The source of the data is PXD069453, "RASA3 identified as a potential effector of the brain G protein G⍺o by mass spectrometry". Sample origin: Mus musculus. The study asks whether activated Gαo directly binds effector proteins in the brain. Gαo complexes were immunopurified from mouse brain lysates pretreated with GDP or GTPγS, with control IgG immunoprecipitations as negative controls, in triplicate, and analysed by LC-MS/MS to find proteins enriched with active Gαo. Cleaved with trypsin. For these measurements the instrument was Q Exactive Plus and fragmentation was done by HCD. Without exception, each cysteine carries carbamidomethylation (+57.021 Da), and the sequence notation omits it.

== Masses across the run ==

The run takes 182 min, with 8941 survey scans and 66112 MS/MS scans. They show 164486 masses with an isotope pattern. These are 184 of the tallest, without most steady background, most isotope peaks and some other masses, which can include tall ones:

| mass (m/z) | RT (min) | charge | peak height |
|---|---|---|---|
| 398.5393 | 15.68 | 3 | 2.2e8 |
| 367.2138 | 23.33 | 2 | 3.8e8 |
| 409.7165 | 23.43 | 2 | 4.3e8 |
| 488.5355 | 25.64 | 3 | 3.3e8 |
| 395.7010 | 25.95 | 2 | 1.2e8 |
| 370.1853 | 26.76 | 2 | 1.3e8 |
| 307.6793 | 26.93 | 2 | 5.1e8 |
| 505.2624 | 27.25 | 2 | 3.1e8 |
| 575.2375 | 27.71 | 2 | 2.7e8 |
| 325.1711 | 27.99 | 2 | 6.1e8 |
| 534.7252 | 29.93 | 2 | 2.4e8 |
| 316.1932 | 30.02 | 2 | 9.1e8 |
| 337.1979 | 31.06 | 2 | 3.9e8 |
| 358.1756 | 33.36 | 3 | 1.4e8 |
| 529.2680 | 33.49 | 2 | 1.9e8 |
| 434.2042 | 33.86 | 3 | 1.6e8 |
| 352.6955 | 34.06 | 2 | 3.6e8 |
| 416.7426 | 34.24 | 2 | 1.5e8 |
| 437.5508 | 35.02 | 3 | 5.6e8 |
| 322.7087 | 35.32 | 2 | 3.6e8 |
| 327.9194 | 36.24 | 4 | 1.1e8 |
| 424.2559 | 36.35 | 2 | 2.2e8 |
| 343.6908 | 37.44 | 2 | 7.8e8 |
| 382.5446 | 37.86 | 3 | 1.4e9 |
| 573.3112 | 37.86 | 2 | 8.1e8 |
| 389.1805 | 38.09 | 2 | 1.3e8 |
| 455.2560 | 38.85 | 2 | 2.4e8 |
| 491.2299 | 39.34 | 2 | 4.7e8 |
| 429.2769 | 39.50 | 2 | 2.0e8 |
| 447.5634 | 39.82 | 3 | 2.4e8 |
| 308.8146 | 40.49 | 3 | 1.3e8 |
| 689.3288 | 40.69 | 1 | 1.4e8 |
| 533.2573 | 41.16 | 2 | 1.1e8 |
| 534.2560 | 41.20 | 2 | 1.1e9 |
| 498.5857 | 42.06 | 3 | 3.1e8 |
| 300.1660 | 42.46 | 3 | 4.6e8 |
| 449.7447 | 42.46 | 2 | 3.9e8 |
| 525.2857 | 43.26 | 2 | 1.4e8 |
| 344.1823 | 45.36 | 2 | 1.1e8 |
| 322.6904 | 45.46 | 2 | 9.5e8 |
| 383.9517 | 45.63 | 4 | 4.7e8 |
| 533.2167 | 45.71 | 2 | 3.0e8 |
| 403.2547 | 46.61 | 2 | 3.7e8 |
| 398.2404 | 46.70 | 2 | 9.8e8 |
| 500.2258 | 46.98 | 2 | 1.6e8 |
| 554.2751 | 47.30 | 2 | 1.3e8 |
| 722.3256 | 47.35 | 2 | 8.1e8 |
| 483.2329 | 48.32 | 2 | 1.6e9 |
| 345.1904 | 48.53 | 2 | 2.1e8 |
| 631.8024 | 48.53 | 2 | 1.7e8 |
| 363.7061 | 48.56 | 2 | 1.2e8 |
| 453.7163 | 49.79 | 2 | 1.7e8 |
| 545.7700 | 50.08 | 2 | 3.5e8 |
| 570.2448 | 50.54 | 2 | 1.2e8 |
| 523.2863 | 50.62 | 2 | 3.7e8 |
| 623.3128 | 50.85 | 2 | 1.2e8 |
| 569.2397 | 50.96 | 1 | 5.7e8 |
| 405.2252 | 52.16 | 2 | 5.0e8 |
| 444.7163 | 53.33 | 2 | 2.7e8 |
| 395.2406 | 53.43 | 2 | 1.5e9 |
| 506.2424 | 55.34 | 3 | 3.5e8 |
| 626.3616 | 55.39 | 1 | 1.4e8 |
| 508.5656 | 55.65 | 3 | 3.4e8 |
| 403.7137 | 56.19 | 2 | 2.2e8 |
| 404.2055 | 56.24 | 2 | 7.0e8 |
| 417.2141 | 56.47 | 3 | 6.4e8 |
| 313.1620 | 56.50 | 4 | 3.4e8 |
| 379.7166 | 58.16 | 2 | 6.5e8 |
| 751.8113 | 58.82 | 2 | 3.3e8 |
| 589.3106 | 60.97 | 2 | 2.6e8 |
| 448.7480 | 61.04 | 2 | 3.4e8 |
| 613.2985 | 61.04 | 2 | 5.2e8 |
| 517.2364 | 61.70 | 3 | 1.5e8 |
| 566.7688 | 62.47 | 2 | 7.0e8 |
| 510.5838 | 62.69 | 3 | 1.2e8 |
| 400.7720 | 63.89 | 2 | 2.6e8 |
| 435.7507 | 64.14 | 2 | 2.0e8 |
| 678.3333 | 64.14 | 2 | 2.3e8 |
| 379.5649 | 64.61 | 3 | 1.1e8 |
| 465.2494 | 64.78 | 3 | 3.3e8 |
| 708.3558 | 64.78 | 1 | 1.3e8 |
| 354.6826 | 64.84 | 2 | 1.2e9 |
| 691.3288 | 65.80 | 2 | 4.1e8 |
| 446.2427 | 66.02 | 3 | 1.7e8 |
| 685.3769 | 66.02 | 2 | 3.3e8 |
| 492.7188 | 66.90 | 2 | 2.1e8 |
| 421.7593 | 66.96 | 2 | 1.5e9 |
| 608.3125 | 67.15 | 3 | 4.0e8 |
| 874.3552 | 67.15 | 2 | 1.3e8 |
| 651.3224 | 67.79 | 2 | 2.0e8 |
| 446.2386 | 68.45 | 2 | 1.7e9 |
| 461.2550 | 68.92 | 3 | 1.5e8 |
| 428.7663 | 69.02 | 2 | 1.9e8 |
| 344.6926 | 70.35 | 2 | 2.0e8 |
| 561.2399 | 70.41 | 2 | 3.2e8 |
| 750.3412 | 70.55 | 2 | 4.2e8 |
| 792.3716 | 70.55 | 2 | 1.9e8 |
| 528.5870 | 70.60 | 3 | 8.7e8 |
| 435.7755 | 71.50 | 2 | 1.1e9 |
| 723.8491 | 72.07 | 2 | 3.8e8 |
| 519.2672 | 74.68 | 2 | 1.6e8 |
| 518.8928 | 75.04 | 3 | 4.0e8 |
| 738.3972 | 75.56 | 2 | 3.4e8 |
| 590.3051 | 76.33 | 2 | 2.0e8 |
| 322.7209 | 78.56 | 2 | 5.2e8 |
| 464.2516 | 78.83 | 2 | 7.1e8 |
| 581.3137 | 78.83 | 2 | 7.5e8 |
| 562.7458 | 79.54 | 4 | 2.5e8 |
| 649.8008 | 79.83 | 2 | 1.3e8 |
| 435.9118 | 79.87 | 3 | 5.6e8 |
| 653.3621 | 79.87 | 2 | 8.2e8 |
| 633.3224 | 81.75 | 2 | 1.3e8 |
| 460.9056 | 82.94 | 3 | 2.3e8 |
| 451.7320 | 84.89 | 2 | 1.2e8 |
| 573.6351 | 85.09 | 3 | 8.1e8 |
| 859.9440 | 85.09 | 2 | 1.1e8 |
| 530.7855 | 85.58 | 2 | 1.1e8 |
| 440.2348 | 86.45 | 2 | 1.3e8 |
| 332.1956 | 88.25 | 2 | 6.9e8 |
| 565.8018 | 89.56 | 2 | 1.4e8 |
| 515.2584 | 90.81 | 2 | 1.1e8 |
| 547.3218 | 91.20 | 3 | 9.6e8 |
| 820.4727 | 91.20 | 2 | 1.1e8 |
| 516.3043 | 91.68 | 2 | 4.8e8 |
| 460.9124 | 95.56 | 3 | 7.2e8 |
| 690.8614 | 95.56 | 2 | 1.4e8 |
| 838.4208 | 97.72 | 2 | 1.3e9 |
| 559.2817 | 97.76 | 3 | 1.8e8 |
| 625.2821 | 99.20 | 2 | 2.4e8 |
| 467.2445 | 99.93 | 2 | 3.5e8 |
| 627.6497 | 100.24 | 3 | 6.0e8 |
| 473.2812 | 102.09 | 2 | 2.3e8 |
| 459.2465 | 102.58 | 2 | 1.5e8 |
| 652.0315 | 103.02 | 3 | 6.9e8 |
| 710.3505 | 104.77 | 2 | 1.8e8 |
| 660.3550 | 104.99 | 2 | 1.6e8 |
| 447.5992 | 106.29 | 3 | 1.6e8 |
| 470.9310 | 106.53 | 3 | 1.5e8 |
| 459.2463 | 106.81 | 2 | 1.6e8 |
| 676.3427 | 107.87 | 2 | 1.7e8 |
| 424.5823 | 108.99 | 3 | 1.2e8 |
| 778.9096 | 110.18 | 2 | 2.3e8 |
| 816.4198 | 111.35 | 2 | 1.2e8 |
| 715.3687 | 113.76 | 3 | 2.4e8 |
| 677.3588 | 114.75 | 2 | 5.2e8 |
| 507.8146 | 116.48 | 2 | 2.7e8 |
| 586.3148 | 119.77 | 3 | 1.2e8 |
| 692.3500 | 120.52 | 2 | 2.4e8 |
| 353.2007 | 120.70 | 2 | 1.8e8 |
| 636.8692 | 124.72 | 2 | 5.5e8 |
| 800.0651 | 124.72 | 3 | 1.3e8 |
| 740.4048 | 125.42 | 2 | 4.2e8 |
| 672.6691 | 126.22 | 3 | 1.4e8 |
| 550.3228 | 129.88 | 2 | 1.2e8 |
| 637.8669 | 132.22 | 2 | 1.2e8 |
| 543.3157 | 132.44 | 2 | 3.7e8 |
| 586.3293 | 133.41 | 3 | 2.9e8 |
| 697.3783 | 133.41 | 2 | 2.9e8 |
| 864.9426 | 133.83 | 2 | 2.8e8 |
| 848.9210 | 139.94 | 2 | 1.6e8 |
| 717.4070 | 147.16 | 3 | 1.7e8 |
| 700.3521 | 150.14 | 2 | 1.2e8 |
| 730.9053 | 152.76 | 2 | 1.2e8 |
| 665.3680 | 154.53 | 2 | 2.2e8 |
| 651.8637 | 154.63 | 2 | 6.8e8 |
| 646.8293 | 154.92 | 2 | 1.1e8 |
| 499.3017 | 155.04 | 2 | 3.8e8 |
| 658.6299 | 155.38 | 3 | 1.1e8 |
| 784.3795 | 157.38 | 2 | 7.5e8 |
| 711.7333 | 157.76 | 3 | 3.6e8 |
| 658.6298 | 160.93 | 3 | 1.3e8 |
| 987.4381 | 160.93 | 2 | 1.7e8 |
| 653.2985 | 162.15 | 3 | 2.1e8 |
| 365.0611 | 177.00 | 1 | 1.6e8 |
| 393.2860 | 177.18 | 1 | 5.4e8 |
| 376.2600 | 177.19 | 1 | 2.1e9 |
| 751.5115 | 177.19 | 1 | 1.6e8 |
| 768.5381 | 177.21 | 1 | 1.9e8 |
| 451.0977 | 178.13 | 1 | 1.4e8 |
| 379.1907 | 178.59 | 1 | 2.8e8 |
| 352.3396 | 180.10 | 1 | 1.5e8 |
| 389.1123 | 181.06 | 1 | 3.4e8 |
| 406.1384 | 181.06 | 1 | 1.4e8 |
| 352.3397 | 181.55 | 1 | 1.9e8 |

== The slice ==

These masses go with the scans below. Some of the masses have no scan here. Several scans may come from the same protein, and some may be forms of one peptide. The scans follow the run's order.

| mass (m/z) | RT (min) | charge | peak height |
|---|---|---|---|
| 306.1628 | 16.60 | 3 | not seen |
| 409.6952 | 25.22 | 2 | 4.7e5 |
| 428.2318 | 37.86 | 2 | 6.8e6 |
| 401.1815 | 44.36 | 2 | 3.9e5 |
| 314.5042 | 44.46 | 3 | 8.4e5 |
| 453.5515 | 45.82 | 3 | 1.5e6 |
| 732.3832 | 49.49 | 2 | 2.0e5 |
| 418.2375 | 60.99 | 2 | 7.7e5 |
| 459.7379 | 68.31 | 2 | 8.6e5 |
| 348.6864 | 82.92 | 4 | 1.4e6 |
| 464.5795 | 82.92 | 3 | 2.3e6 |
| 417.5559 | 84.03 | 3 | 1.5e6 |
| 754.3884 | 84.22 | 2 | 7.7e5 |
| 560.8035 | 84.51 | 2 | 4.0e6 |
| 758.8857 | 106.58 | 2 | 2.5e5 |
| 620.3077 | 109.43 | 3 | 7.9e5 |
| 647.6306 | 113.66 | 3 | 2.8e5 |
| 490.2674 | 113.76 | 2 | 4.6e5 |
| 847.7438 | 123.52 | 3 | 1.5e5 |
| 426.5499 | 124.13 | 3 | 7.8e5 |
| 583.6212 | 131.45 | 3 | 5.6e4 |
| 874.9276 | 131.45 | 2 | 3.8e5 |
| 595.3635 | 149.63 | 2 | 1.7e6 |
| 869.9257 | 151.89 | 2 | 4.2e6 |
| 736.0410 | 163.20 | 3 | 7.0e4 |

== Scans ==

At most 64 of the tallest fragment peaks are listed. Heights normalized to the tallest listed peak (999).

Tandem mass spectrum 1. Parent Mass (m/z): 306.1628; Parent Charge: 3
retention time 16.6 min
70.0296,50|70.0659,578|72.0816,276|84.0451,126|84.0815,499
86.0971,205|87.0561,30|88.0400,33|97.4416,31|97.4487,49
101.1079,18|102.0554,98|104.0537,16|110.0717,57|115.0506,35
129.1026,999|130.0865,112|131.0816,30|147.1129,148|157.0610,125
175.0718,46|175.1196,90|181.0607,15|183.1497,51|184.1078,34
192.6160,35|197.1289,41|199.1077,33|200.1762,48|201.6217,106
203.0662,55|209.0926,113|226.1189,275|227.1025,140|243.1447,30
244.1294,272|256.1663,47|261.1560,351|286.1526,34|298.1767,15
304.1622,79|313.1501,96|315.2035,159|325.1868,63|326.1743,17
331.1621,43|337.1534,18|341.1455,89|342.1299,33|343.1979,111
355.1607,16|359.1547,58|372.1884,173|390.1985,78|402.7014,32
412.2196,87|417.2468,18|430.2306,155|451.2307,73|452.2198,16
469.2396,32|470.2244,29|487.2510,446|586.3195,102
ID: SDKVPENK
P(correct): 99%
Alternatives: none
Source protein: Coatomer subunit gamma-2 (Copg2, Q9QXK3) (or a close relative)
What each peak is:
* 147.1129 = y1
* 261.1560 = y2
* 131.0816 = y2^2+
* 390.1985 = y3
* 487.2510 = y4
* 244.1294 = y4^2+
* 586.3195 = y5
* 203.0662 = b2
* 331.1621 = b3
* 430.2306 = b4
* 129.1026 = y1-H2O
* 130.0865 = y1-NH3
* 243.1447 = y2-H2O
* 372.1884 = y3-H2O
* 469.2396 = y4-H2O
* 470.2244 = y4-NH3
* 313.1501 = b3-H2O
* 412.2196 = b4-H2O
* 175.0718 = a2
* 197.1289 = internal-VP
* 199.1077 = internal-PE-CO
* 209.0926 = internal-PE-H2O
* 227.1025 = internal-PE
* 341.1455 = internal-PEN
* 343.1979 = internal-DKV
* 70.0659 = immonium P
* 72.0816 = immonium V
* 84.0451 = immonium E-H2O
* 84.0815 = immonium K-NH3
* 87.0561 = immonium N
* 88.0400 = immonium D
* 101.1079 = immonium K
* 102.0554 = immonium E

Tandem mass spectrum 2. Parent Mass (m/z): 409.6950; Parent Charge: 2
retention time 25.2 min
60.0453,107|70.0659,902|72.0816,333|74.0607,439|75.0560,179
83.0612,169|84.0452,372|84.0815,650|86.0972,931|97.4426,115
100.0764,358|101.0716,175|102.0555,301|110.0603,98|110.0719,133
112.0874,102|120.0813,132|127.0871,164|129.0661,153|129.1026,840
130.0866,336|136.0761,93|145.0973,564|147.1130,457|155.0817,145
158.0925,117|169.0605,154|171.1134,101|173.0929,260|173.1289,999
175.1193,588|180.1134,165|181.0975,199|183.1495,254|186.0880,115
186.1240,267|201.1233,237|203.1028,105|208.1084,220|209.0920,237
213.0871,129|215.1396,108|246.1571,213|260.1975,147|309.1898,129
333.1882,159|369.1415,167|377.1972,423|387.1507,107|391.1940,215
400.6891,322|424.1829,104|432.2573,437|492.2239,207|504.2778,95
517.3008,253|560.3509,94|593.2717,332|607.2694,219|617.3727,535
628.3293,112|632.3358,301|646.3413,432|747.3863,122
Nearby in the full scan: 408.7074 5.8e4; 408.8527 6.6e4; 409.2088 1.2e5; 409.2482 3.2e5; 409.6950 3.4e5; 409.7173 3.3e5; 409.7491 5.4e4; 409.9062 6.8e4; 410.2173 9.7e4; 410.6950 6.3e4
ID: QPTDMAR
P(correct): 98%
Alternatives: none
Source protein: Calcium-dependent secretion activator 1 (Cadps, Q80TJ1) (or a close relative)
What each peak is:
* 175.1193 = y1
* 246.1571 = y2
* 377.1972 = y3
* 492.2239 = y4
* 593.2717 = y5
* 158.0925 = y1-NH3
* 208.1084 = b2-H2O
* 209.0920 = b2-NH3
* 424.1829 = b4-H2O
* 101.0716 = a1
* 400.6891 = precursor-H2O^2+
* 70.0659 = immonium P
* 74.0607 = immonium T
* 84.0452 = immonium Q-NH3
* 112.0874 = immonium R-NH3

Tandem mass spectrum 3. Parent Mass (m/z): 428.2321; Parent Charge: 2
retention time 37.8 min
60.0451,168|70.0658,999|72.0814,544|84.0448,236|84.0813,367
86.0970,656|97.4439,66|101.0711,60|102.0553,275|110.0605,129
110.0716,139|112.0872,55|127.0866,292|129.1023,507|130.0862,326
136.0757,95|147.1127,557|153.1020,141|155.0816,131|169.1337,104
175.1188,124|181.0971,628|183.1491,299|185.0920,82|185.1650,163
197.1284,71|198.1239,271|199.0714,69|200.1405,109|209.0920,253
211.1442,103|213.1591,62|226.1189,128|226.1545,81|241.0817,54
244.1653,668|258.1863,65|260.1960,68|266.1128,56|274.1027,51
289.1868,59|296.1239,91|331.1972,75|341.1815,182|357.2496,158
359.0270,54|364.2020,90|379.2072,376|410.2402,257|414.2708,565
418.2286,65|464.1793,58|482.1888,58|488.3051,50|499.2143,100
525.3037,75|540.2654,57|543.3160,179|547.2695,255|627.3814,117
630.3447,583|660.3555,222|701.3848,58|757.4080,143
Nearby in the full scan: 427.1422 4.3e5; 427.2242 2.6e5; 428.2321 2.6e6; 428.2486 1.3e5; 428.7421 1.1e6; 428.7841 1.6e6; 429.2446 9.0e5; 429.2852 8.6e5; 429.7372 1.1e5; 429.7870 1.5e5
ID: QPSEGLPK
P(correct): 50%
Alternatives: QSPEGLPK (prob. 20%)
What each peak is (first sequence):
* 147.1127 = y1
* 244.1653 = y2
* 357.2496 = y3
* 414.2708 = y4
* 543.3160 = y5
* 630.3447 = y6
* 364.2020 = y7^2+
* 226.1189 = b2
* 499.2143 = b5
* 129.1023 = y1-H2O
* 130.0862 = y1-NH3
* 226.1545 = y2-H2O
* 525.3037 = y5-H2O
* 209.0920 = b2-NH3
* 296.1239 = b3-NH3
* 482.1888 = b5-NH3
* 101.0711 = a1
* 198.1239 = a2
* 183.1491 = internal-LP-CO
* 185.0920 = internal-PS
* 211.1442 = internal-LP
* 274.1027 = internal-SEG
* 60.0451 = immonium S
* 70.0658 = immonium P
* 84.0448 = immonium E-H2O
* 84.0813 = immonium K-NH3
* 86.0970 = immonium L/I
* 102.0553 = immonium E

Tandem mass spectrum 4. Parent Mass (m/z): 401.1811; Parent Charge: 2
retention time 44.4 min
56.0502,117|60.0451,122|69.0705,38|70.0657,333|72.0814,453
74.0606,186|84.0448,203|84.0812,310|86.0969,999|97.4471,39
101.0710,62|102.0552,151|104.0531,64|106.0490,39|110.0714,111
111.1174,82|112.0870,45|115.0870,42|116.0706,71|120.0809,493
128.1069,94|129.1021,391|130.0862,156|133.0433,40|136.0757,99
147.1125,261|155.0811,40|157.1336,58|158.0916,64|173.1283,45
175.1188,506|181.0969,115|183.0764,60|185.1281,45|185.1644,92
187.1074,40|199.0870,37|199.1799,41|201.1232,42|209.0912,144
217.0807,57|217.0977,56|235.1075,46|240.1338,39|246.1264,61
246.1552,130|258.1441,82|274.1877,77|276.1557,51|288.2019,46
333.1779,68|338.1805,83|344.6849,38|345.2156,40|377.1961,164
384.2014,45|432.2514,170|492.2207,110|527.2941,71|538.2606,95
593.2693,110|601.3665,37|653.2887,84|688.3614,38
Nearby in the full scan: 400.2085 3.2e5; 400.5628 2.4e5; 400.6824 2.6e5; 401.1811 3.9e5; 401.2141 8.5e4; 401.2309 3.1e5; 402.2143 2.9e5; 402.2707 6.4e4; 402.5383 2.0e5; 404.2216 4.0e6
Against scan 2, this peptide measures about 17.03 Da lighter. The peaks in common include that scan's y1, y2, y3, y4 and y5.
ID: (-17.03)-QPTDMAR
P(correct): 99%
Alternatives: none
Source protein: Calcium-dependent secretion activator 1 (Cadps, Q80TJ1) (or a close relative)
What each peak is:
* 175.1188 = y1
* 246.1552 = y2
* 377.1961 = y3
* 492.2207 = y4
* 593.2693 = y5
* 209.0912 = b2
* 158.0916 = y1-NH3
* 84.0448 = a1
* 181.0969 = a2
* 70.0657 = immonium P
* 74.0606 = immonium T
* 101.0710 = immonium Q
* 104.0531 = immonium M
* 112.0870 = immonium R-NH3

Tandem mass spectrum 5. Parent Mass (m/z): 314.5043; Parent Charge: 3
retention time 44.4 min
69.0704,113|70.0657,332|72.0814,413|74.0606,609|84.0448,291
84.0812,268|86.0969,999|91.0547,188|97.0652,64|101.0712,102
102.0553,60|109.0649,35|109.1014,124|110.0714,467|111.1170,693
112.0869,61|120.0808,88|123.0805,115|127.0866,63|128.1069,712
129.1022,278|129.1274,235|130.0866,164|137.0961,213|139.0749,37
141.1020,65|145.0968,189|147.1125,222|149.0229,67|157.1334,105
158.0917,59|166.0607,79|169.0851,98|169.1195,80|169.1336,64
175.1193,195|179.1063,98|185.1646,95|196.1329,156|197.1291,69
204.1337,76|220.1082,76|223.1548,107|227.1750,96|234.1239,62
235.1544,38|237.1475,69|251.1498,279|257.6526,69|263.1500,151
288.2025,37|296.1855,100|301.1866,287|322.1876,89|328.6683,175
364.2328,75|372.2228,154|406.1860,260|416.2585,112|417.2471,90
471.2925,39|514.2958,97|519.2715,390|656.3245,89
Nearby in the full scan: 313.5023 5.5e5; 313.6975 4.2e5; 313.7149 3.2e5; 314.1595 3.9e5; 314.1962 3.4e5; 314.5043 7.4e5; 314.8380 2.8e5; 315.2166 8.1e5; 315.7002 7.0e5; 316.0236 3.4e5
ID: TALHLACR
P(correct): 95%
Alternatives: none
Source protein: Arf-GAP with GTPase, ANK repeat and PH domain-containing protein 1 (Agap1, Q8BXK8) (or a close relative)
What each peak is:
* 175.1193 = y1
* 406.1860 = y3
* 519.2715 = y4
* 656.3245 = y5
* 328.6683 = y5^2+
* 158.0917 = y1-NH3
* 74.0606 = a1
* 145.0968 = a2
* 322.1876 = internal-ALH
* 364.2328 = internal-LHL
* 86.0969 = immonium L/I
* 110.0714 = immonium H
* 112.0869 = immonium R-NH3

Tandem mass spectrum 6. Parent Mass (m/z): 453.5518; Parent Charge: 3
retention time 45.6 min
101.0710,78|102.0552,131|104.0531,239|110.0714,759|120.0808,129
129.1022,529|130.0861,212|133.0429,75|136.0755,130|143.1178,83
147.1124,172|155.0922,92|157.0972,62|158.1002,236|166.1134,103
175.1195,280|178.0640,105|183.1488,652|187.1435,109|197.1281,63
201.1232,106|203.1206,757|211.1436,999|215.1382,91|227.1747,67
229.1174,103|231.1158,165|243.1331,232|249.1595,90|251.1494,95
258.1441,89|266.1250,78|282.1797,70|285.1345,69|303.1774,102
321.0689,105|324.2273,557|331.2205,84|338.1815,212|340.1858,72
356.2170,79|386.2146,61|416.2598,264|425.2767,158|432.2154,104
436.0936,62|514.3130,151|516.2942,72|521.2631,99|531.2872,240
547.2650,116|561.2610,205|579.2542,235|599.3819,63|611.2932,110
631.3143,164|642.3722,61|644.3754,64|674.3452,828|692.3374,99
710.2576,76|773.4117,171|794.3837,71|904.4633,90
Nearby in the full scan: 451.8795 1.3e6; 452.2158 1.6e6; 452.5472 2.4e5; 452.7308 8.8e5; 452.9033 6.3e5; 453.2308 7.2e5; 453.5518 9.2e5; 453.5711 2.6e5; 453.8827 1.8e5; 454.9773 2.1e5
ID: HQIEEEFDRR
P(correct): 90%
Alternatives: none
Source protein: Huntingtin (Htt, P42859)
What each peak is:
* 175.1195 = y1
* 331.2205 = y2
* 166.1134 = y2^2+
* 547.2650 = y8^2+
* 611.2932 = y9^2+
* 266.1250 = b2
* 101.0710 = immonium Q
* 102.0552 = immonium E
* 110.0714 = immonium H
* 120.0808 = immonium F

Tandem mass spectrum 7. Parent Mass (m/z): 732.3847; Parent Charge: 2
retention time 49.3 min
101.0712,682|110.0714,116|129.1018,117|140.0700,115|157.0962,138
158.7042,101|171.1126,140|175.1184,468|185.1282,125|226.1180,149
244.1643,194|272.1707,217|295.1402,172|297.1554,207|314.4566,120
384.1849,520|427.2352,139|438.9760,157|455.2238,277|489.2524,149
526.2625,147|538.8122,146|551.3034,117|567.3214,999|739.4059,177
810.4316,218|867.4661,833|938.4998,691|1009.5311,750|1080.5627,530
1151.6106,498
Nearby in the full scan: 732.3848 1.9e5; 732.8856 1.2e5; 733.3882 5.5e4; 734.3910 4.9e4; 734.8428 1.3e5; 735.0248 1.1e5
ID: SPQAAAAGATAPPTPR
P(correct): 99%
Alternatives: none
Source protein: Vezatin (Vezt, Q3ZK22)
What each peak is:
* 175.1184 = y1
* 272.1707 = y2
* 567.3214 = y5
* 739.4059 = y7
* 810.4316 = y8
* 867.4661 = y9
* 938.4998 = y10
* 1009.5311 = y11
* 1080.5627 = y12
* 1151.6106 = y13
* 384.1849 = b4
* 455.2238 = b5
* 526.2625 = b6
* 295.1402 = b3-H2O
* 157.0962 = a2
* 226.1180 = internal-PQ
* 297.1554 = internal-PQA
* 101.0712 = immonium Q

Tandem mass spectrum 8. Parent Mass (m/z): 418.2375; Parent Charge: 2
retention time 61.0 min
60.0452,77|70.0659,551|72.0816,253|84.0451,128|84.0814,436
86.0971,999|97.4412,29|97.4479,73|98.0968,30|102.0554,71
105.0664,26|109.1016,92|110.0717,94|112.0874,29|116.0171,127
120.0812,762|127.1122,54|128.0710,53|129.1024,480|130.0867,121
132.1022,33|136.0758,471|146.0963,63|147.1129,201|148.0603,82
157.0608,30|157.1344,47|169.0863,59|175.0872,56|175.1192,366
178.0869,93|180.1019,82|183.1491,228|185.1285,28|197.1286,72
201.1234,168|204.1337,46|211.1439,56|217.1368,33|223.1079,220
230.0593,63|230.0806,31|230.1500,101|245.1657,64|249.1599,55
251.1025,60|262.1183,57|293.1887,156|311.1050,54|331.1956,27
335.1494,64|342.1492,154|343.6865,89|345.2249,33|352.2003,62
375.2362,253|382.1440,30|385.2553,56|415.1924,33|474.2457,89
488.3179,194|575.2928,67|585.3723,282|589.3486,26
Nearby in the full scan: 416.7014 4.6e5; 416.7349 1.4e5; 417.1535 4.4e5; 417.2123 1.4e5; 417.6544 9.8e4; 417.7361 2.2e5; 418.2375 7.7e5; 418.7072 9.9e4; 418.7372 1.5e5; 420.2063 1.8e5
ID: YSPILSR
P(correct): 85%
Alternatives: none
Source protein: Conserved oligomeric Golgi complex subunit 1 (Cog1, Q9Z160)
What each peak is:
* 175.1192 = y1
* 375.2362 = y3
* 488.3179 = y4
* 585.3723 = y5
* 293.1887 = y5^2+
* 251.1025 = b2
* 223.1079 = a2
* 60.0452 = immonium S
* 70.0659 = immonium P
* 86.0971 = immonium L/I
* 112.0874 = immonium R-NH3
* 136.0758 = immonium Y

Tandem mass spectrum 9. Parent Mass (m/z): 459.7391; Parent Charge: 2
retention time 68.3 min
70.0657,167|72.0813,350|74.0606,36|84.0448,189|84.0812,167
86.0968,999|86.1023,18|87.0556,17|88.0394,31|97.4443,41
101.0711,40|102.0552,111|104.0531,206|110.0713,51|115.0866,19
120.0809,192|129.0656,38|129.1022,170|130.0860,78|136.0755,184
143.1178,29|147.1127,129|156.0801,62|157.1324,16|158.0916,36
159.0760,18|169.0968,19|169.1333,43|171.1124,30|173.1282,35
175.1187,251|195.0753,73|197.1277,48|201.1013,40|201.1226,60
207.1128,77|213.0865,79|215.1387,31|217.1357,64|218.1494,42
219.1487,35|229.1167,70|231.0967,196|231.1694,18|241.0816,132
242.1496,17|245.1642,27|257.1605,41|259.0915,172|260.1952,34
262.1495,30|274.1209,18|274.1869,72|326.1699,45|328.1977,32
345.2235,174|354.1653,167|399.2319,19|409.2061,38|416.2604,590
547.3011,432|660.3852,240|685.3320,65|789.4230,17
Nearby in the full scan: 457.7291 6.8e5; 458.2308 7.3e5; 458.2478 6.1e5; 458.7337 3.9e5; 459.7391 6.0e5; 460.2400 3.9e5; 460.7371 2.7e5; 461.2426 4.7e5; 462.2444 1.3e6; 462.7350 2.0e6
ID: EELMAAVR
P(correct): 99%
Alternatives: none
Source protein: 26S proteasome non-ATPase regulatory subunit 6 (Psmd6, Q99JI4)
What each peak is:
* 175.1187 = y1
* 274.1869 = y2
* 345.2235 = y3
* 416.2604 = y4
* 547.3011 = y5
* 660.3852 = y6
* 789.4230 = y7
* 259.0915 = b2
* 158.0916 = y1-NH3
* 257.1605 = y2-NH3
* 328.1977 = y3-NH3
* 399.2319 = y4-NH3
* 241.0816 = b2-H2O
* 354.1653 = b3-H2O
* 102.0552 = a1
* 231.0967 = a2
* 143.1178 = internal-AV-CO
* 171.1124 = internal-AV
* 242.1496 = internal-AAV
* 274.1209 = internal-MAA
* 72.0813 = immonium V
* 84.0448 = immonium E-H2O
* 86.0968 = immonium L/I
* 104.0531 = immonium M

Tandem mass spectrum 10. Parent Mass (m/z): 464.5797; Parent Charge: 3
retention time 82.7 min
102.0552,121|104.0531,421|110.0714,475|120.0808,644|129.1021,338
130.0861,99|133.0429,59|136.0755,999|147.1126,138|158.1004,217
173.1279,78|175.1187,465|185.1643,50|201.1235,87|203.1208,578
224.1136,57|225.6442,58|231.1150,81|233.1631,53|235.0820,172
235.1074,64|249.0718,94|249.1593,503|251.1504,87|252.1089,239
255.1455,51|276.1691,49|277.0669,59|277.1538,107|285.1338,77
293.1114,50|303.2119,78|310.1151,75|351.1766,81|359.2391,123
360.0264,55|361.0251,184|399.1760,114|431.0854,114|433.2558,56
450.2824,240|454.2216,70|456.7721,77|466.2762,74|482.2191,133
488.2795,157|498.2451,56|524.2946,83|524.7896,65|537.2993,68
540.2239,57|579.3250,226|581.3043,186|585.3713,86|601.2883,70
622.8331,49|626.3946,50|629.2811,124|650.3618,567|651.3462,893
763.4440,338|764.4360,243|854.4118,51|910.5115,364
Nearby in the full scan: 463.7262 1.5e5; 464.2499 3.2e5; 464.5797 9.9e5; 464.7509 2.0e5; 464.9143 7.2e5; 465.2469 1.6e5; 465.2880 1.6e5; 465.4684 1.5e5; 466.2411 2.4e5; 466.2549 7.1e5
ID: MVNHFIAEFKR
P(correct): 99%
Alternatives: none
Source protein: Heat shock cognate 71 kDa protein (Hspa8, P63017)
What each peak is:
* 175.1187 = y1
* 303.2119 = y2
* 450.2824 = y3
* 225.6442 = y3^2+
* 579.3250 = y4
* 650.3618 = y5
* 763.4440 = y6
* 910.5115 = y7
* 524.2946 = y8^2+
* 581.3043 = y9^2+
* 231.1150 = b2
* 482.2191 = b4
* 629.2811 = b5
* 433.2558 = y3-NH3
* 203.1208 = a2
* 454.2216 = a4
* 601.2883 = a5
* 224.1136 = internal-NH-CO
* 252.1089 = internal-NH
* 276.1691 = internal-FK
* 285.1338 = internal-HF
* 351.1766 = internal-VNH
* 399.1760 = internal-NHF
* 498.2451 = internal-VNHF
* 102.0552 = immonium E
* 104.0531 = immonium M
* 110.0714 = immonium H
* 120.0808 = immonium F

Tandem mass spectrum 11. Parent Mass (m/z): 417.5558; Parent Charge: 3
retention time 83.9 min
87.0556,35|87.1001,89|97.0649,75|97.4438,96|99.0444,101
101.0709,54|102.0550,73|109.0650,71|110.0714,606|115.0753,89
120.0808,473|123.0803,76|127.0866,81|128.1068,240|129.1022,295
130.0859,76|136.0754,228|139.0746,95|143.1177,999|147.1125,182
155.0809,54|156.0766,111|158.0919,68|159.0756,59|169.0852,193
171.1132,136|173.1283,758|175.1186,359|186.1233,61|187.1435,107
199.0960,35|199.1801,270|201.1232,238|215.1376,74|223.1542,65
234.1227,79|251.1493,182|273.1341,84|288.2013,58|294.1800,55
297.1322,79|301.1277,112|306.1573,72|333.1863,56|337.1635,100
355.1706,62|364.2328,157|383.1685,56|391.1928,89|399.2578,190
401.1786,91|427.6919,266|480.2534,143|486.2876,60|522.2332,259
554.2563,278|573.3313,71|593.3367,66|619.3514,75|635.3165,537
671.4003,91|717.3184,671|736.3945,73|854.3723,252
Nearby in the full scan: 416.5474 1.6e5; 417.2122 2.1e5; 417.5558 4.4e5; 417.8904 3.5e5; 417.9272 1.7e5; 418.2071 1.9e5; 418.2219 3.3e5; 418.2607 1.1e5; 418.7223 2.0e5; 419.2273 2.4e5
ID: GLILHYYSER
P(correct): 99%
Alternatives: none
Source protein: Guanylate cyclase soluble subunit beta-1 (Gucy1b1, O54865)
What each peak is:
* 175.1186 = y1
* 391.1928 = y3
* 554.2563 = y4
* 717.3184 = y5
* 854.3723 = y6
* 427.6919 = y6^2+
* 171.1132 = b2
* 158.0919 = y1-NH3
* 143.1177 = a2
* 364.2328 = internal-ILH
* 102.0550 = immonium E
* 110.0714 = immonium H
* 136.0754 = immonium Y

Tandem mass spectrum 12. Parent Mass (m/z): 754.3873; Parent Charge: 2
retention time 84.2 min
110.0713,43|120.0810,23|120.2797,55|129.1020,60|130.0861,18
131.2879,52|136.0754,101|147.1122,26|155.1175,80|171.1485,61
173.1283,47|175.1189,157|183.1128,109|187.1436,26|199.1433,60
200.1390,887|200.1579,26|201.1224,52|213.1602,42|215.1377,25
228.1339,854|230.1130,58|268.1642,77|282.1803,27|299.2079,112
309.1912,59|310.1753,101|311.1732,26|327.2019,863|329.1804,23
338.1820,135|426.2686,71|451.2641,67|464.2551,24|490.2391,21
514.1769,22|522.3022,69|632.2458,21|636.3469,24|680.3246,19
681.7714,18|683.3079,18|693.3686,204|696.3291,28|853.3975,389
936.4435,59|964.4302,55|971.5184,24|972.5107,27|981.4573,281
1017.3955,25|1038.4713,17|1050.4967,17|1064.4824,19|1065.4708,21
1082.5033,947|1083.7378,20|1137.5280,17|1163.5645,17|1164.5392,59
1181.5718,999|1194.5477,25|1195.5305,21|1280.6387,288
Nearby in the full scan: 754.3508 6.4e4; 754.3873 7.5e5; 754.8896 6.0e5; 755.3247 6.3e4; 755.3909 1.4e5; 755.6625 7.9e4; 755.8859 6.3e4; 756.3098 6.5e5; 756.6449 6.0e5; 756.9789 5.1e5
ID: NLVVTQCGNAIYR
P(correct): 99%
Alternatives: none
Source protein: Guanylate cyclase soluble subunit beta-1 (Gucy1b1, O54865)
What each peak is:
* 175.1189 = y1
* 338.1820 = y2
* 451.2641 = y3
* 522.3022 = y4
* 636.3469 = y5
* 693.3686 = y6
* 853.3975 = y7
* 981.4573 = y8
* 1082.5033 = y9
* 1181.5718 = y10
* 1280.6387 = y11
* 228.1339 = b2
* 327.2019 = b3
* 426.2686 = b4
* 964.4302 = y8-NH3
* 1065.4708 = y9-NH3
* 1163.5645 = y10-H2O
* 1164.5392 = y10-NH3
* 309.1912 = b3-H2O
* 310.1753 = b3-NH3
* 200.1390 = a2
* 299.2079 = a3
* 171.1485 = internal-VV-CO
* 173.1283 = internal-VT-CO
* 183.1128 = internal-VT-H2O
* 199.1433 = internal-VV
* 201.1224 = internal-VT
* 213.1602 = internal-LV
* 230.1130 = internal-TQ
* 311.1732 = internal-VTQ-H2O
* 329.1804 = internal-VTQ
* 136.0754 = immonium Y

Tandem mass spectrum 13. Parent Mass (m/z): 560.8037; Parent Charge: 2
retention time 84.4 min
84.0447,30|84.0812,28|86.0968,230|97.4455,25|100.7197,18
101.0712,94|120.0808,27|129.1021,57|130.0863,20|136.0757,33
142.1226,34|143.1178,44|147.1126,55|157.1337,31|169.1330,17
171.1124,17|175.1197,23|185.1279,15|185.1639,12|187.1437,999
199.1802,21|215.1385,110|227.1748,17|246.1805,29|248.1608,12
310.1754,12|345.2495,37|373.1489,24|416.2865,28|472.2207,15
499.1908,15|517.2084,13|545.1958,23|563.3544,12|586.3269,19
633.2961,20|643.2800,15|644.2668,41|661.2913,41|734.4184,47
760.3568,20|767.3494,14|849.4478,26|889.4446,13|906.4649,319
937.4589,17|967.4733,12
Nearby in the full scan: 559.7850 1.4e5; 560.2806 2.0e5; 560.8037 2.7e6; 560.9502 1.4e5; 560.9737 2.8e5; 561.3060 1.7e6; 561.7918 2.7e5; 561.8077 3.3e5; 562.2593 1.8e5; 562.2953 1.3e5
ID: TIGDGNFAVVK
P(correct): 99%
Alternatives: none
Source protein: Serine/threonine-protein kinase DCLK1 (Dclk1, Q9JLM8)
What each peak is:
* 147.1126 = y1
* 246.1805 = y2
* 345.2495 = y3
* 416.2865 = y4
* 563.3544 = y5
* 734.4184 = y7
* 849.4478 = y8
* 906.4649 = y9
* 215.1385 = b2
* 129.1021 = y1-H2O
* 130.0863 = y1-NH3
* 889.4446 = y9-NH3
* 187.1437 = a2
* 143.1178 = internal-IG-CO
* 171.1124 = internal-IG
* 84.0812 = immonium K-NH3
* 86.0968 = immonium L/I
* 120.0808 = immonium F

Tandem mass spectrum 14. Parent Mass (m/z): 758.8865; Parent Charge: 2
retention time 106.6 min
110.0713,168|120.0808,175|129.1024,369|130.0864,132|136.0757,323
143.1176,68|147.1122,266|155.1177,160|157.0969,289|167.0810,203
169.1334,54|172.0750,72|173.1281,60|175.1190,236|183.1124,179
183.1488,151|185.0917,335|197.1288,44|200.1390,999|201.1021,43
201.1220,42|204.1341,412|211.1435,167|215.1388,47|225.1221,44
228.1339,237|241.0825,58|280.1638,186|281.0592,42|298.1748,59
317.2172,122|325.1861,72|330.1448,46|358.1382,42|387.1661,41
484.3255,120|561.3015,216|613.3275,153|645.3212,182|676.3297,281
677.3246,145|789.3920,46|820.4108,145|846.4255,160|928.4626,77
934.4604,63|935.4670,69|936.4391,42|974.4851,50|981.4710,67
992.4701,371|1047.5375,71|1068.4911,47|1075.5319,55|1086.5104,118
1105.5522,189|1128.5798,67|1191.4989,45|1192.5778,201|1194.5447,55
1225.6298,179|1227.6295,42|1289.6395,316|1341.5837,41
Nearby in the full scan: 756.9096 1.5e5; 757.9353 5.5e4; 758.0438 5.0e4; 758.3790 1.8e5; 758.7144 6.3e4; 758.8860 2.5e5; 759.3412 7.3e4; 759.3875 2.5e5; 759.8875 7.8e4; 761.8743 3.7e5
ID: NLPSLGDNEM(+15.99)LIGK
P(correct): 99%
Alternatives: none
Source protein: Solute carrier family 7 member 14 (Slc7a14, Q8BXR1)
What each peak is:
* 147.1122 = y1
* 204.1341 = y2
* 317.2172 = y3
* 992.4701 = y9
* 1105.5522 = y10
* 1192.5778 = y11
* 1289.6395 = y12
* 645.3212 = y12^2+
* 228.1339 = b2
* 325.1861 = b3
* 129.1024 = y1-H2O
* 130.0864 = y1-NH3
* 1128.5798 = y11-CH4SO
* 613.3275 = y12-CH4SO^2+
* 200.1390 = a2
* 280.1638 = internal-LPS-H2O
* 298.1748 = internal-LPS

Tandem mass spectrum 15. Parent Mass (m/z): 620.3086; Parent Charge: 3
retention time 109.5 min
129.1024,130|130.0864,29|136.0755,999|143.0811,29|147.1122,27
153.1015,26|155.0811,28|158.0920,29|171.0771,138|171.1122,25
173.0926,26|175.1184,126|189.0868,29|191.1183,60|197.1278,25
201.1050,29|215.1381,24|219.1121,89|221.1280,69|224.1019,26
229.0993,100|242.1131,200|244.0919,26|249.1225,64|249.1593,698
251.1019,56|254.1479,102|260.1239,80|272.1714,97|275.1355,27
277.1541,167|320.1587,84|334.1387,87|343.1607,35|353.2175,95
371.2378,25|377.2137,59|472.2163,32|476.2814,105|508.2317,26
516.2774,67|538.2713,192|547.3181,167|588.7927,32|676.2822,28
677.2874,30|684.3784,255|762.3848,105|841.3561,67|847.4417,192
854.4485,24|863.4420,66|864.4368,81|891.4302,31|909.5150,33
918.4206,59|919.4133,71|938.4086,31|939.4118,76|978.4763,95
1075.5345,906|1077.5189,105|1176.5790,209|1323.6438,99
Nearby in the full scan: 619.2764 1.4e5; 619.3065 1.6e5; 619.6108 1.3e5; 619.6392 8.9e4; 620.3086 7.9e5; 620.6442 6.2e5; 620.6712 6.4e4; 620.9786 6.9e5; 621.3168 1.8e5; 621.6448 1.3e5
ID: IYSTAFTPMYHAVTTR
P(correct): 99%
Alternatives: none
Source protein: Glutathione reductase, mitochondrial (Gsr, P47791)
What each peak is:
* 175.1184 = y1
* 377.2137 = y3
* 476.2814 = y4
* 547.3181 = y5
* 684.3784 = y6
* 847.4417 = y7
* 978.4763 = y8
* 1075.5345 = y9
* 538.2713 = y9^2+
* 1176.5790 = y10
* 588.7927 = y10^2+
* 1323.6438 = y11
* 277.1541 = b2
* 158.0920 = y1-NH3
* 249.1593 = a2
* 155.0811 = internal-TA-H2O
* 171.0771 = internal-ST-H2O
* 171.1122 = internal-AV
* 173.0926 = internal-TA
* 189.0868 = internal-ST
* 191.1183 = internal-AF-CO
* 201.1050 = internal-PM-CO
* 219.1121 = internal-AF
* 221.1280 = internal-FT-CO
* 229.0993 = internal-PM
* 242.1131 = internal-STA-H2O
* 249.1225 = internal-FT
* 251.1019 = internal-YS
* 260.1239 = internal-STA
* 320.1587 = internal-TAF
* 136.0755 = immonium Y

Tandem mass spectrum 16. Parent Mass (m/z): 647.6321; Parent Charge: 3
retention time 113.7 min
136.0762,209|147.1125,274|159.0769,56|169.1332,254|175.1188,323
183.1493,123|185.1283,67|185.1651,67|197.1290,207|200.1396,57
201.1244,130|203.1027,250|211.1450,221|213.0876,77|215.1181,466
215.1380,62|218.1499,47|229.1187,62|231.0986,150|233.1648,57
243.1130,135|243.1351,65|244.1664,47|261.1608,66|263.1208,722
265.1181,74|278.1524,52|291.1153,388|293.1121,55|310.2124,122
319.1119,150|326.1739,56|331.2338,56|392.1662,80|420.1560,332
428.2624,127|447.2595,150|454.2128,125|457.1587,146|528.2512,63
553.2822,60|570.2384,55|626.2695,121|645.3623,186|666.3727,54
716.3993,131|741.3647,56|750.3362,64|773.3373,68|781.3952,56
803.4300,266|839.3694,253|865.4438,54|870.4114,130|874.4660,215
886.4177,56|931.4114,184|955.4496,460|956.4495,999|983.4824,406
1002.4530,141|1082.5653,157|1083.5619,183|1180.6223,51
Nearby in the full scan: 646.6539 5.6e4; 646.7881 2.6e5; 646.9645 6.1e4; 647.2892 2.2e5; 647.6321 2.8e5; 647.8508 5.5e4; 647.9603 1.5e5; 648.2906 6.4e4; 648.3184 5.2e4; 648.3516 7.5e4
ID: LPDEDPTAVAGTFSCTMK isolated at M+1
P(correct): 99%
Alternatives: none
Source protein: Coatomer subunit gamma-2 (Copg2, Q9QXK3)
What each peak is:
* 147.1125 = y1
* 278.1524 = y2
* 626.2695 = y5
* 773.3373 = y6
* 931.4114 = y8
* 1002.4530 = y9
* 211.1450 = b2
* 326.1739 = b3
* 570.2384 = b5
* 839.3694 = b8
* 750.3362 = b7-H2O
* 183.1493 = a2

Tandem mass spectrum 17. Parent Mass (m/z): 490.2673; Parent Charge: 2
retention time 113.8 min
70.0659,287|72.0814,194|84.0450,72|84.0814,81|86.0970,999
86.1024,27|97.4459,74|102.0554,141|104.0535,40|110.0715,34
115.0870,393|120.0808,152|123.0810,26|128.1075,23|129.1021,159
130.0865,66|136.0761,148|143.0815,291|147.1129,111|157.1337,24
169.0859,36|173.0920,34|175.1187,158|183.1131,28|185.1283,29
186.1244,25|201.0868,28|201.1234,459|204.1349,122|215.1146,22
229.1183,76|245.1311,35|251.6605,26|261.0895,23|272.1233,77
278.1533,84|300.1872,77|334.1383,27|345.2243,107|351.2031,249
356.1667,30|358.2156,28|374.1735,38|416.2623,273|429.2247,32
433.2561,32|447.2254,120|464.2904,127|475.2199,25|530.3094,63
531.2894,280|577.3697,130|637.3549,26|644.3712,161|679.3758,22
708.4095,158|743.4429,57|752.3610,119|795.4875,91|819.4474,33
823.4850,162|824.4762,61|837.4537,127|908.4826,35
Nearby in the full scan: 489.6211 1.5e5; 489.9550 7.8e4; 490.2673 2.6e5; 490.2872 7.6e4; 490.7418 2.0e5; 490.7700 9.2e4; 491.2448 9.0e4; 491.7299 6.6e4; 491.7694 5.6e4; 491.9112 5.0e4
ID: AAEMLLFGK
P(correct): 99%
Alternatives: none
Source protein: Enoyl-CoA delta isomerase 3, peroxisomal (Eci3, Q78JN3) (or a close relative)
What each peak is:
* 147.1129 = y1
* 204.1349 = y2
* 351.2031 = y3
* 464.2904 = y4
* 577.3697 = y5
* 708.4095 = y6
* 837.4537 = y7
* 908.4826 = y8
* 143.0815 = b2
* 272.1233 = b3
* 129.1021 = y1-H2O
* 130.0865 = y1-NH3
* 186.1244 = y2-H2O
* 819.4474 = y7-H2O
* 115.0870 = a2
* 173.0920 = internal-AE-CO
* 201.0868 = internal-AE
* 245.1311 = internal-ML
* 261.0895 = internal-EM
* 356.1667 = internal-EML-H2O
* 358.2156 = internal-MLL
* 374.1735 = internal-EML
* 84.0450 = immonium E-H2O
* 84.0814 = immonium K-NH3
* 86.0970 = immonium L/I
* 102.0554 = immonium E
* 104.0535 = immonium M
* 120.0808 = immonium F
Probable co-eluting peptide: LYRPPPVLDALGR, charge 3, m/z 489.62; its peaks: y1 175.1187, y3 345.2243, y4 416.2623, b3 433.2561, b4 530.3094, y5 531.2894, y6 644.3712, y7 743.4429, b7 823.4850

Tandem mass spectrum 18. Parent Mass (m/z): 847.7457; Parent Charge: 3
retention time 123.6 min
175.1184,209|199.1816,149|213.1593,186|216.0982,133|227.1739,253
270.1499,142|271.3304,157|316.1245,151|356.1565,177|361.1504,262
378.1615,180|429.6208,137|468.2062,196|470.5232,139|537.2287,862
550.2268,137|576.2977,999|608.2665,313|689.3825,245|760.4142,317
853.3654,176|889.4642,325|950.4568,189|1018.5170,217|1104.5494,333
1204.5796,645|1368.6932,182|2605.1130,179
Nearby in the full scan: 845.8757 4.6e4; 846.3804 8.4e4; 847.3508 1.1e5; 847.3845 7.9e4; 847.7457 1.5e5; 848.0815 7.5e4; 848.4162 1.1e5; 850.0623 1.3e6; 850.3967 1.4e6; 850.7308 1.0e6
ID: LIEPHVQASNSCWEEAISQVDK isolated at M+1
P(correct): 90%
Alternatives: none
Source protein: Vezatin (Vezt, Q3ZK22)
What each peak is:
* 576.2977 = y5
* 689.3825 = y6
* 760.4142 = y7
* 889.4642 = y8
* 1018.5170 = y9
* 1204.5796 = y10
* 227.1739 = b2
* 853.3654 = y15-H2O^2+
* 199.1816 = a2
* 216.0982 = internal-SQ

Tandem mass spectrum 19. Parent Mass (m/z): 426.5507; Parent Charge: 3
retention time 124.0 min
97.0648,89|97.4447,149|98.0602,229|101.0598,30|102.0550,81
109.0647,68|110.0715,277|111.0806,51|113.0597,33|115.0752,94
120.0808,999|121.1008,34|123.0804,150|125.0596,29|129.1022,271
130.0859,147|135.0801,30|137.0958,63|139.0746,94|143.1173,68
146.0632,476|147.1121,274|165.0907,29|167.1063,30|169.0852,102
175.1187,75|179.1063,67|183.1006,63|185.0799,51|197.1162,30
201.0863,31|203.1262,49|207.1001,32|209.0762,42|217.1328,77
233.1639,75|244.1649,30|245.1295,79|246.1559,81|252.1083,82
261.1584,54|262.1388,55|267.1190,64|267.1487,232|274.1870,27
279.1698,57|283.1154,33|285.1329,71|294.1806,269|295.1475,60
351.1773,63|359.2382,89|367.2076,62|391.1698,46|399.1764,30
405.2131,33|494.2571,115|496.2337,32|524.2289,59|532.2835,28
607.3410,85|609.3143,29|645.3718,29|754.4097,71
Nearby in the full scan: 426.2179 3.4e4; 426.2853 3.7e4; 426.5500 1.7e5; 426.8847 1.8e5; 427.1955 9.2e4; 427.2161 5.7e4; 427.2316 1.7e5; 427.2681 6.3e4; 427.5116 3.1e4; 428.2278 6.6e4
ID: (+26.02)-M(+15.99)VNHFIAEFK
P(correct): 85%
Alternatives: none
Source protein: Heat shock cognate 71 kDa protein (Hspa8, P63017)
What each peak is:
* 147.1121 = y1
* 294.1806 = y2
* 494.2571 = y4
* 607.3410 = y5
* 754.4097 = y6
* 524.2289 = b4
* 129.1022 = y1-H2O
* 130.0859 = y1-NH3
* 405.2131 = y3-H2O
* 146.0632 = a1
* 245.1295 = a2
* 496.2337 = a4
* 201.0863 = internal-AE
* 233.1639 = internal-FI-CO
* 252.1083 = internal-NH
* 261.1584 = internal-FI
* 285.1329 = internal-HF
* 351.1773 = internal-VNH
* 399.1764 = internal-NHF
* 102.0550 = immonium E
* 110.0715 = immonium H
* 120.0808 = immonium F

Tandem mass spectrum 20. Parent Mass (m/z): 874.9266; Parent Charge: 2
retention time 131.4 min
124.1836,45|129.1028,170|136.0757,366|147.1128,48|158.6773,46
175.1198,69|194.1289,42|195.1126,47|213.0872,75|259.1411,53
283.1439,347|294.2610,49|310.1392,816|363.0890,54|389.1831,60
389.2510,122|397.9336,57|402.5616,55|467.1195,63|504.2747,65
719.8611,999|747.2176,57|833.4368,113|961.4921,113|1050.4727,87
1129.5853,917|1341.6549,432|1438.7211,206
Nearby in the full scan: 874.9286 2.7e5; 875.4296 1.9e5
ID: FYPPDPAQLSEDITR
P(correct): 99%
Alternatives: none
Source protein: Band 4.1-like protein 3 (Epb41l3, Q9WV92)
What each peak is:
* 175.1198 = y1
* 389.2510 = y3
* 504.2747 = y4
* 833.4368 = y7
* 961.4921 = y8
* 1129.5853 = y10
* 1341.6549 = y12
* 1438.7211 = y13
* 719.8611 = y13^2+
* 259.1411 = y2-NH3
* 283.1439 = a2
* 195.1126 = internal-PP
* 213.0872 = internal-PD
* 310.1392 = internal-PPD
* 136.0757 = immonium Y

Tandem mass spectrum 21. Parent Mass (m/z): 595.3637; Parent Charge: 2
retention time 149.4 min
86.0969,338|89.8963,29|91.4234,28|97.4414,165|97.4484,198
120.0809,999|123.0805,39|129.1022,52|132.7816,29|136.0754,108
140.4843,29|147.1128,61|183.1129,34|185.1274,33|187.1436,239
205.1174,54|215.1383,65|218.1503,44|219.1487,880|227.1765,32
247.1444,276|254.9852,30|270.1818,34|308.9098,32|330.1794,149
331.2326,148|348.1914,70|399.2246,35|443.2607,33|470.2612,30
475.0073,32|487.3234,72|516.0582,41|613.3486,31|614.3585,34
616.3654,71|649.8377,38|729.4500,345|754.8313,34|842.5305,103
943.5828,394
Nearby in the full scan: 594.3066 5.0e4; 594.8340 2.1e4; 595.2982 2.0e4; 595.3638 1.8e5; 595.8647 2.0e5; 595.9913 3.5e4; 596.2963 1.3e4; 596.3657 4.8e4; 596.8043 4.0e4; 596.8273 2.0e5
ID: FVTILEGVLAK
P(correct): 99%
Alternatives: none
Source protein: Calcium-dependent secretion activator 1 (Cadps, Q80TJ1)
What each peak is:
* 147.1128 = y1
* 218.1503 = y2
* 331.2326 = y3
* 487.3234 = y5
* 616.3654 = y6
* 729.4500 = y7
* 842.5305 = y8
* 943.5828 = y9
* 247.1444 = b2
* 348.1914 = b3
* 129.1022 = y1-H2O
* 330.1794 = b3-H2O
* 443.2607 = b4-H2O
* 219.1487 = a2
* 185.1274 = internal-LA
* 187.1436 = internal-TI-CO
* 215.1383 = internal-TI
* 227.1765 = internal-IL
* 270.1818 = internal-GVL
* 399.2246 = internal-LEGV
* 86.0969 = immonium L/I
* 120.0809 = immonium F

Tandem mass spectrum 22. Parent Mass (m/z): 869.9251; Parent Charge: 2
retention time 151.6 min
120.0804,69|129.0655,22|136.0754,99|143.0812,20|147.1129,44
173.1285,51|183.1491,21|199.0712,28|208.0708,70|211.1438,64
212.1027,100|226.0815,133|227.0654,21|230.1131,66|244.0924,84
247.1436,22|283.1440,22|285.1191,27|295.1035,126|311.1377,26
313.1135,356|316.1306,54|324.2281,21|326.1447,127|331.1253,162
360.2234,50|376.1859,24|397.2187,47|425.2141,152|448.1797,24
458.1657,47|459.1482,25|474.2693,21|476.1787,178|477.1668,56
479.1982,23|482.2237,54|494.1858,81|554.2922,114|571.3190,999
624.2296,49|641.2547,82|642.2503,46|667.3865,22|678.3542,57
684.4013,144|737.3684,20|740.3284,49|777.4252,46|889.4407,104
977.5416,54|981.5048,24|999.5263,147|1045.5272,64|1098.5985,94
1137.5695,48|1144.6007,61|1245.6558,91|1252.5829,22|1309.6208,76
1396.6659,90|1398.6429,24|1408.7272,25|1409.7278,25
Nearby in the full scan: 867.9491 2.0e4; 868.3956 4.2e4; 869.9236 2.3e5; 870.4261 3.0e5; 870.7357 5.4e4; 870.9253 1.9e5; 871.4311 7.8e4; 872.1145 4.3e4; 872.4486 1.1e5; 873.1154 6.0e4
ID: AASLSGDCSLVNELFR
P(correct): 90%
Alternatives: none
Source protein: Mitochondrial inner membrane protease ATP23 homolog (Atp23, Q9CWQ3)
What each peak is:
* 678.3542 = y5
* 777.4252 = y6
* 977.5416 = y8
* 1137.5695 = y9
* 1252.5829 = y10
* 1309.6208 = y11
* 1396.6659 = y12
* 143.0812 = b2
* 230.1131 = b3
* 212.1027 = b3-H2O
* 120.0804 = immonium F

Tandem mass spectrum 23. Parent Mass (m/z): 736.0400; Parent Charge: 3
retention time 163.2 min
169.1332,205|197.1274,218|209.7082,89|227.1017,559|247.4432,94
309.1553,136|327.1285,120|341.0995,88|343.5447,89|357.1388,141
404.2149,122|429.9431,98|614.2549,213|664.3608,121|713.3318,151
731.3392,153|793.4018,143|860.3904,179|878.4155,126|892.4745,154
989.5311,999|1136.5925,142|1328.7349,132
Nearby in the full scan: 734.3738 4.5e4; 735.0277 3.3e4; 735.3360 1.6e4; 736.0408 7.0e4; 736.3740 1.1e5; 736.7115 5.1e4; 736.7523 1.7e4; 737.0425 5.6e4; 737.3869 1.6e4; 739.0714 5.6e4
ID: PGGDFGTVFPEIPVEFLQEK
P(correct): 90%
Alternatives: none
Source protein: Huntingtin (Htt, P42859)
What each peak is:
* 404.2149 = y3
* 664.3608 = y5
* 793.4018 = y6
* 892.4745 = y7
* 989.5311 = y8
* 1328.7349 = y11
* 327.1285 = b4
* 731.3392 = b8
* 878.4155 = b9
* 614.2549 = b7-H2O
* 713.3318 = b8-H2O
* 860.3904 = b9-H2O
* 169.1332 = internal-PV-CO
* 197.1274 = internal-PV
* 227.1017 = internal-PE

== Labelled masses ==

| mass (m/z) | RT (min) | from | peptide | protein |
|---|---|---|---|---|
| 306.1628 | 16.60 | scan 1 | SDKVPENK | Copg2 (or a close relative) |
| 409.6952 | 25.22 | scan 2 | QPTDMAR | Cadps (or a close relative) |
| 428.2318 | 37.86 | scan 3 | QPSEGLPK (uncertain) | - |
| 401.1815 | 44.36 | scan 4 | (-17.03)-QPTDMAR | Cadps (or a close relative) |
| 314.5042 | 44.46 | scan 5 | TALHLACR | Agap1 (or a close relative) |
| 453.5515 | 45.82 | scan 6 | HQIEEEFDRR | Htt |
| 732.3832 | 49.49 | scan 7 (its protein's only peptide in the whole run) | SPQAAAAGATAPPTPR | Vezt (rests on one peptide) |
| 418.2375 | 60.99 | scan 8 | YSPILSR | Cog1 |
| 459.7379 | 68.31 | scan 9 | EELMAAVR | Psmd6 |
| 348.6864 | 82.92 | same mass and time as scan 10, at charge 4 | MVNHFIAEFKR | Hspa8 |
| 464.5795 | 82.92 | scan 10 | MVNHFIAEFKR | Hspa8 |
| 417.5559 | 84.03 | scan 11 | GLILHYYSER | Gucy1b1 |
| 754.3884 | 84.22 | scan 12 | NLVVTQCGNAIYR | Gucy1b1 |
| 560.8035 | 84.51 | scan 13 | TIGDGNFAVVK | Dclk1 |
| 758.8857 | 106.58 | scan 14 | NLPSLGDNEM(+15.99)LIGK | Slc7a14 |
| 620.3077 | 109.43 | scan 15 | IYSTAFTPMYHAVTTR | Gsr |
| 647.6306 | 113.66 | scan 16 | LPDEDPTAVAGTFSCTMK isolated at M+1 | Copg2 |
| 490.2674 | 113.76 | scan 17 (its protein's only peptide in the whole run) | AAEMLLFGK | Eci3 (or a close relative) (rests on one peptide) |
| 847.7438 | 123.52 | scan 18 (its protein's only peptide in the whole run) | LIEPHVQASNSCWEEAISQVDK isolated at M+1 | Vezt (rests on one peptide) |
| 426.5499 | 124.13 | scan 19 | (+26.02)-M(+15.99)VNHFIAEFK | Hspa8 |
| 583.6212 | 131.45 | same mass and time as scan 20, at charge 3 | FYPPDPAQLSEDITR | Epb41l3 |
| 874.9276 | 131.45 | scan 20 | FYPPDPAQLSEDITR | Epb41l3 |
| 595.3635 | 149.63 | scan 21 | FVTILEGVLAK | Cadps |
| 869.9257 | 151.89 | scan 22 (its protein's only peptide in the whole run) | AASLSGDCSLVNELFR | Atp23 (rests on one peptide) |
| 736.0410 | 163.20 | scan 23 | PGGDFGTVFPEIPVEFLQEK | Htt |

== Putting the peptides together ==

- Scans 1 and 16: 2 peptides of Coatomer subunit gamma-2 (Copg2, Q9QXK3). These scans cover residues 709-726 and 813-820 of its 871 residues. 1 of the peptides could also come from a close relative.
- Scans 2, 4 and 21: 2 peptides of Calcium-dependent secretion activator 1 (Cadps, Q80TJ1). These scans cover residues 135-141 and 1187-1197 of its 1355 residues. 1 of the peptides could also come from a close relative.
- Scans 6 and 23: 2 peptides of Huntingtin (Htt, P42859). These scans cover residues 2401-2420 and 3078-3087 of its 3119 residues.
- Scans 7 and 18: 2 peptides of Vezatin (Vezt, Q3ZK22). These scans cover residues 477-498 and 701-716 of its 780 residues.
- Scans 10 and 19: 2 peptides of Heat shock cognate 71 kDa protein (Hspa8, P63017). These scans cover residues 237-247 of its 646 residues.
- Scans 11 and 12: 2 peptides of Guanylate cyclase soluble subunit beta-1 (Gucy1b1, O54865). These scans cover residues 130-139 and 226-238 of its 620 residues.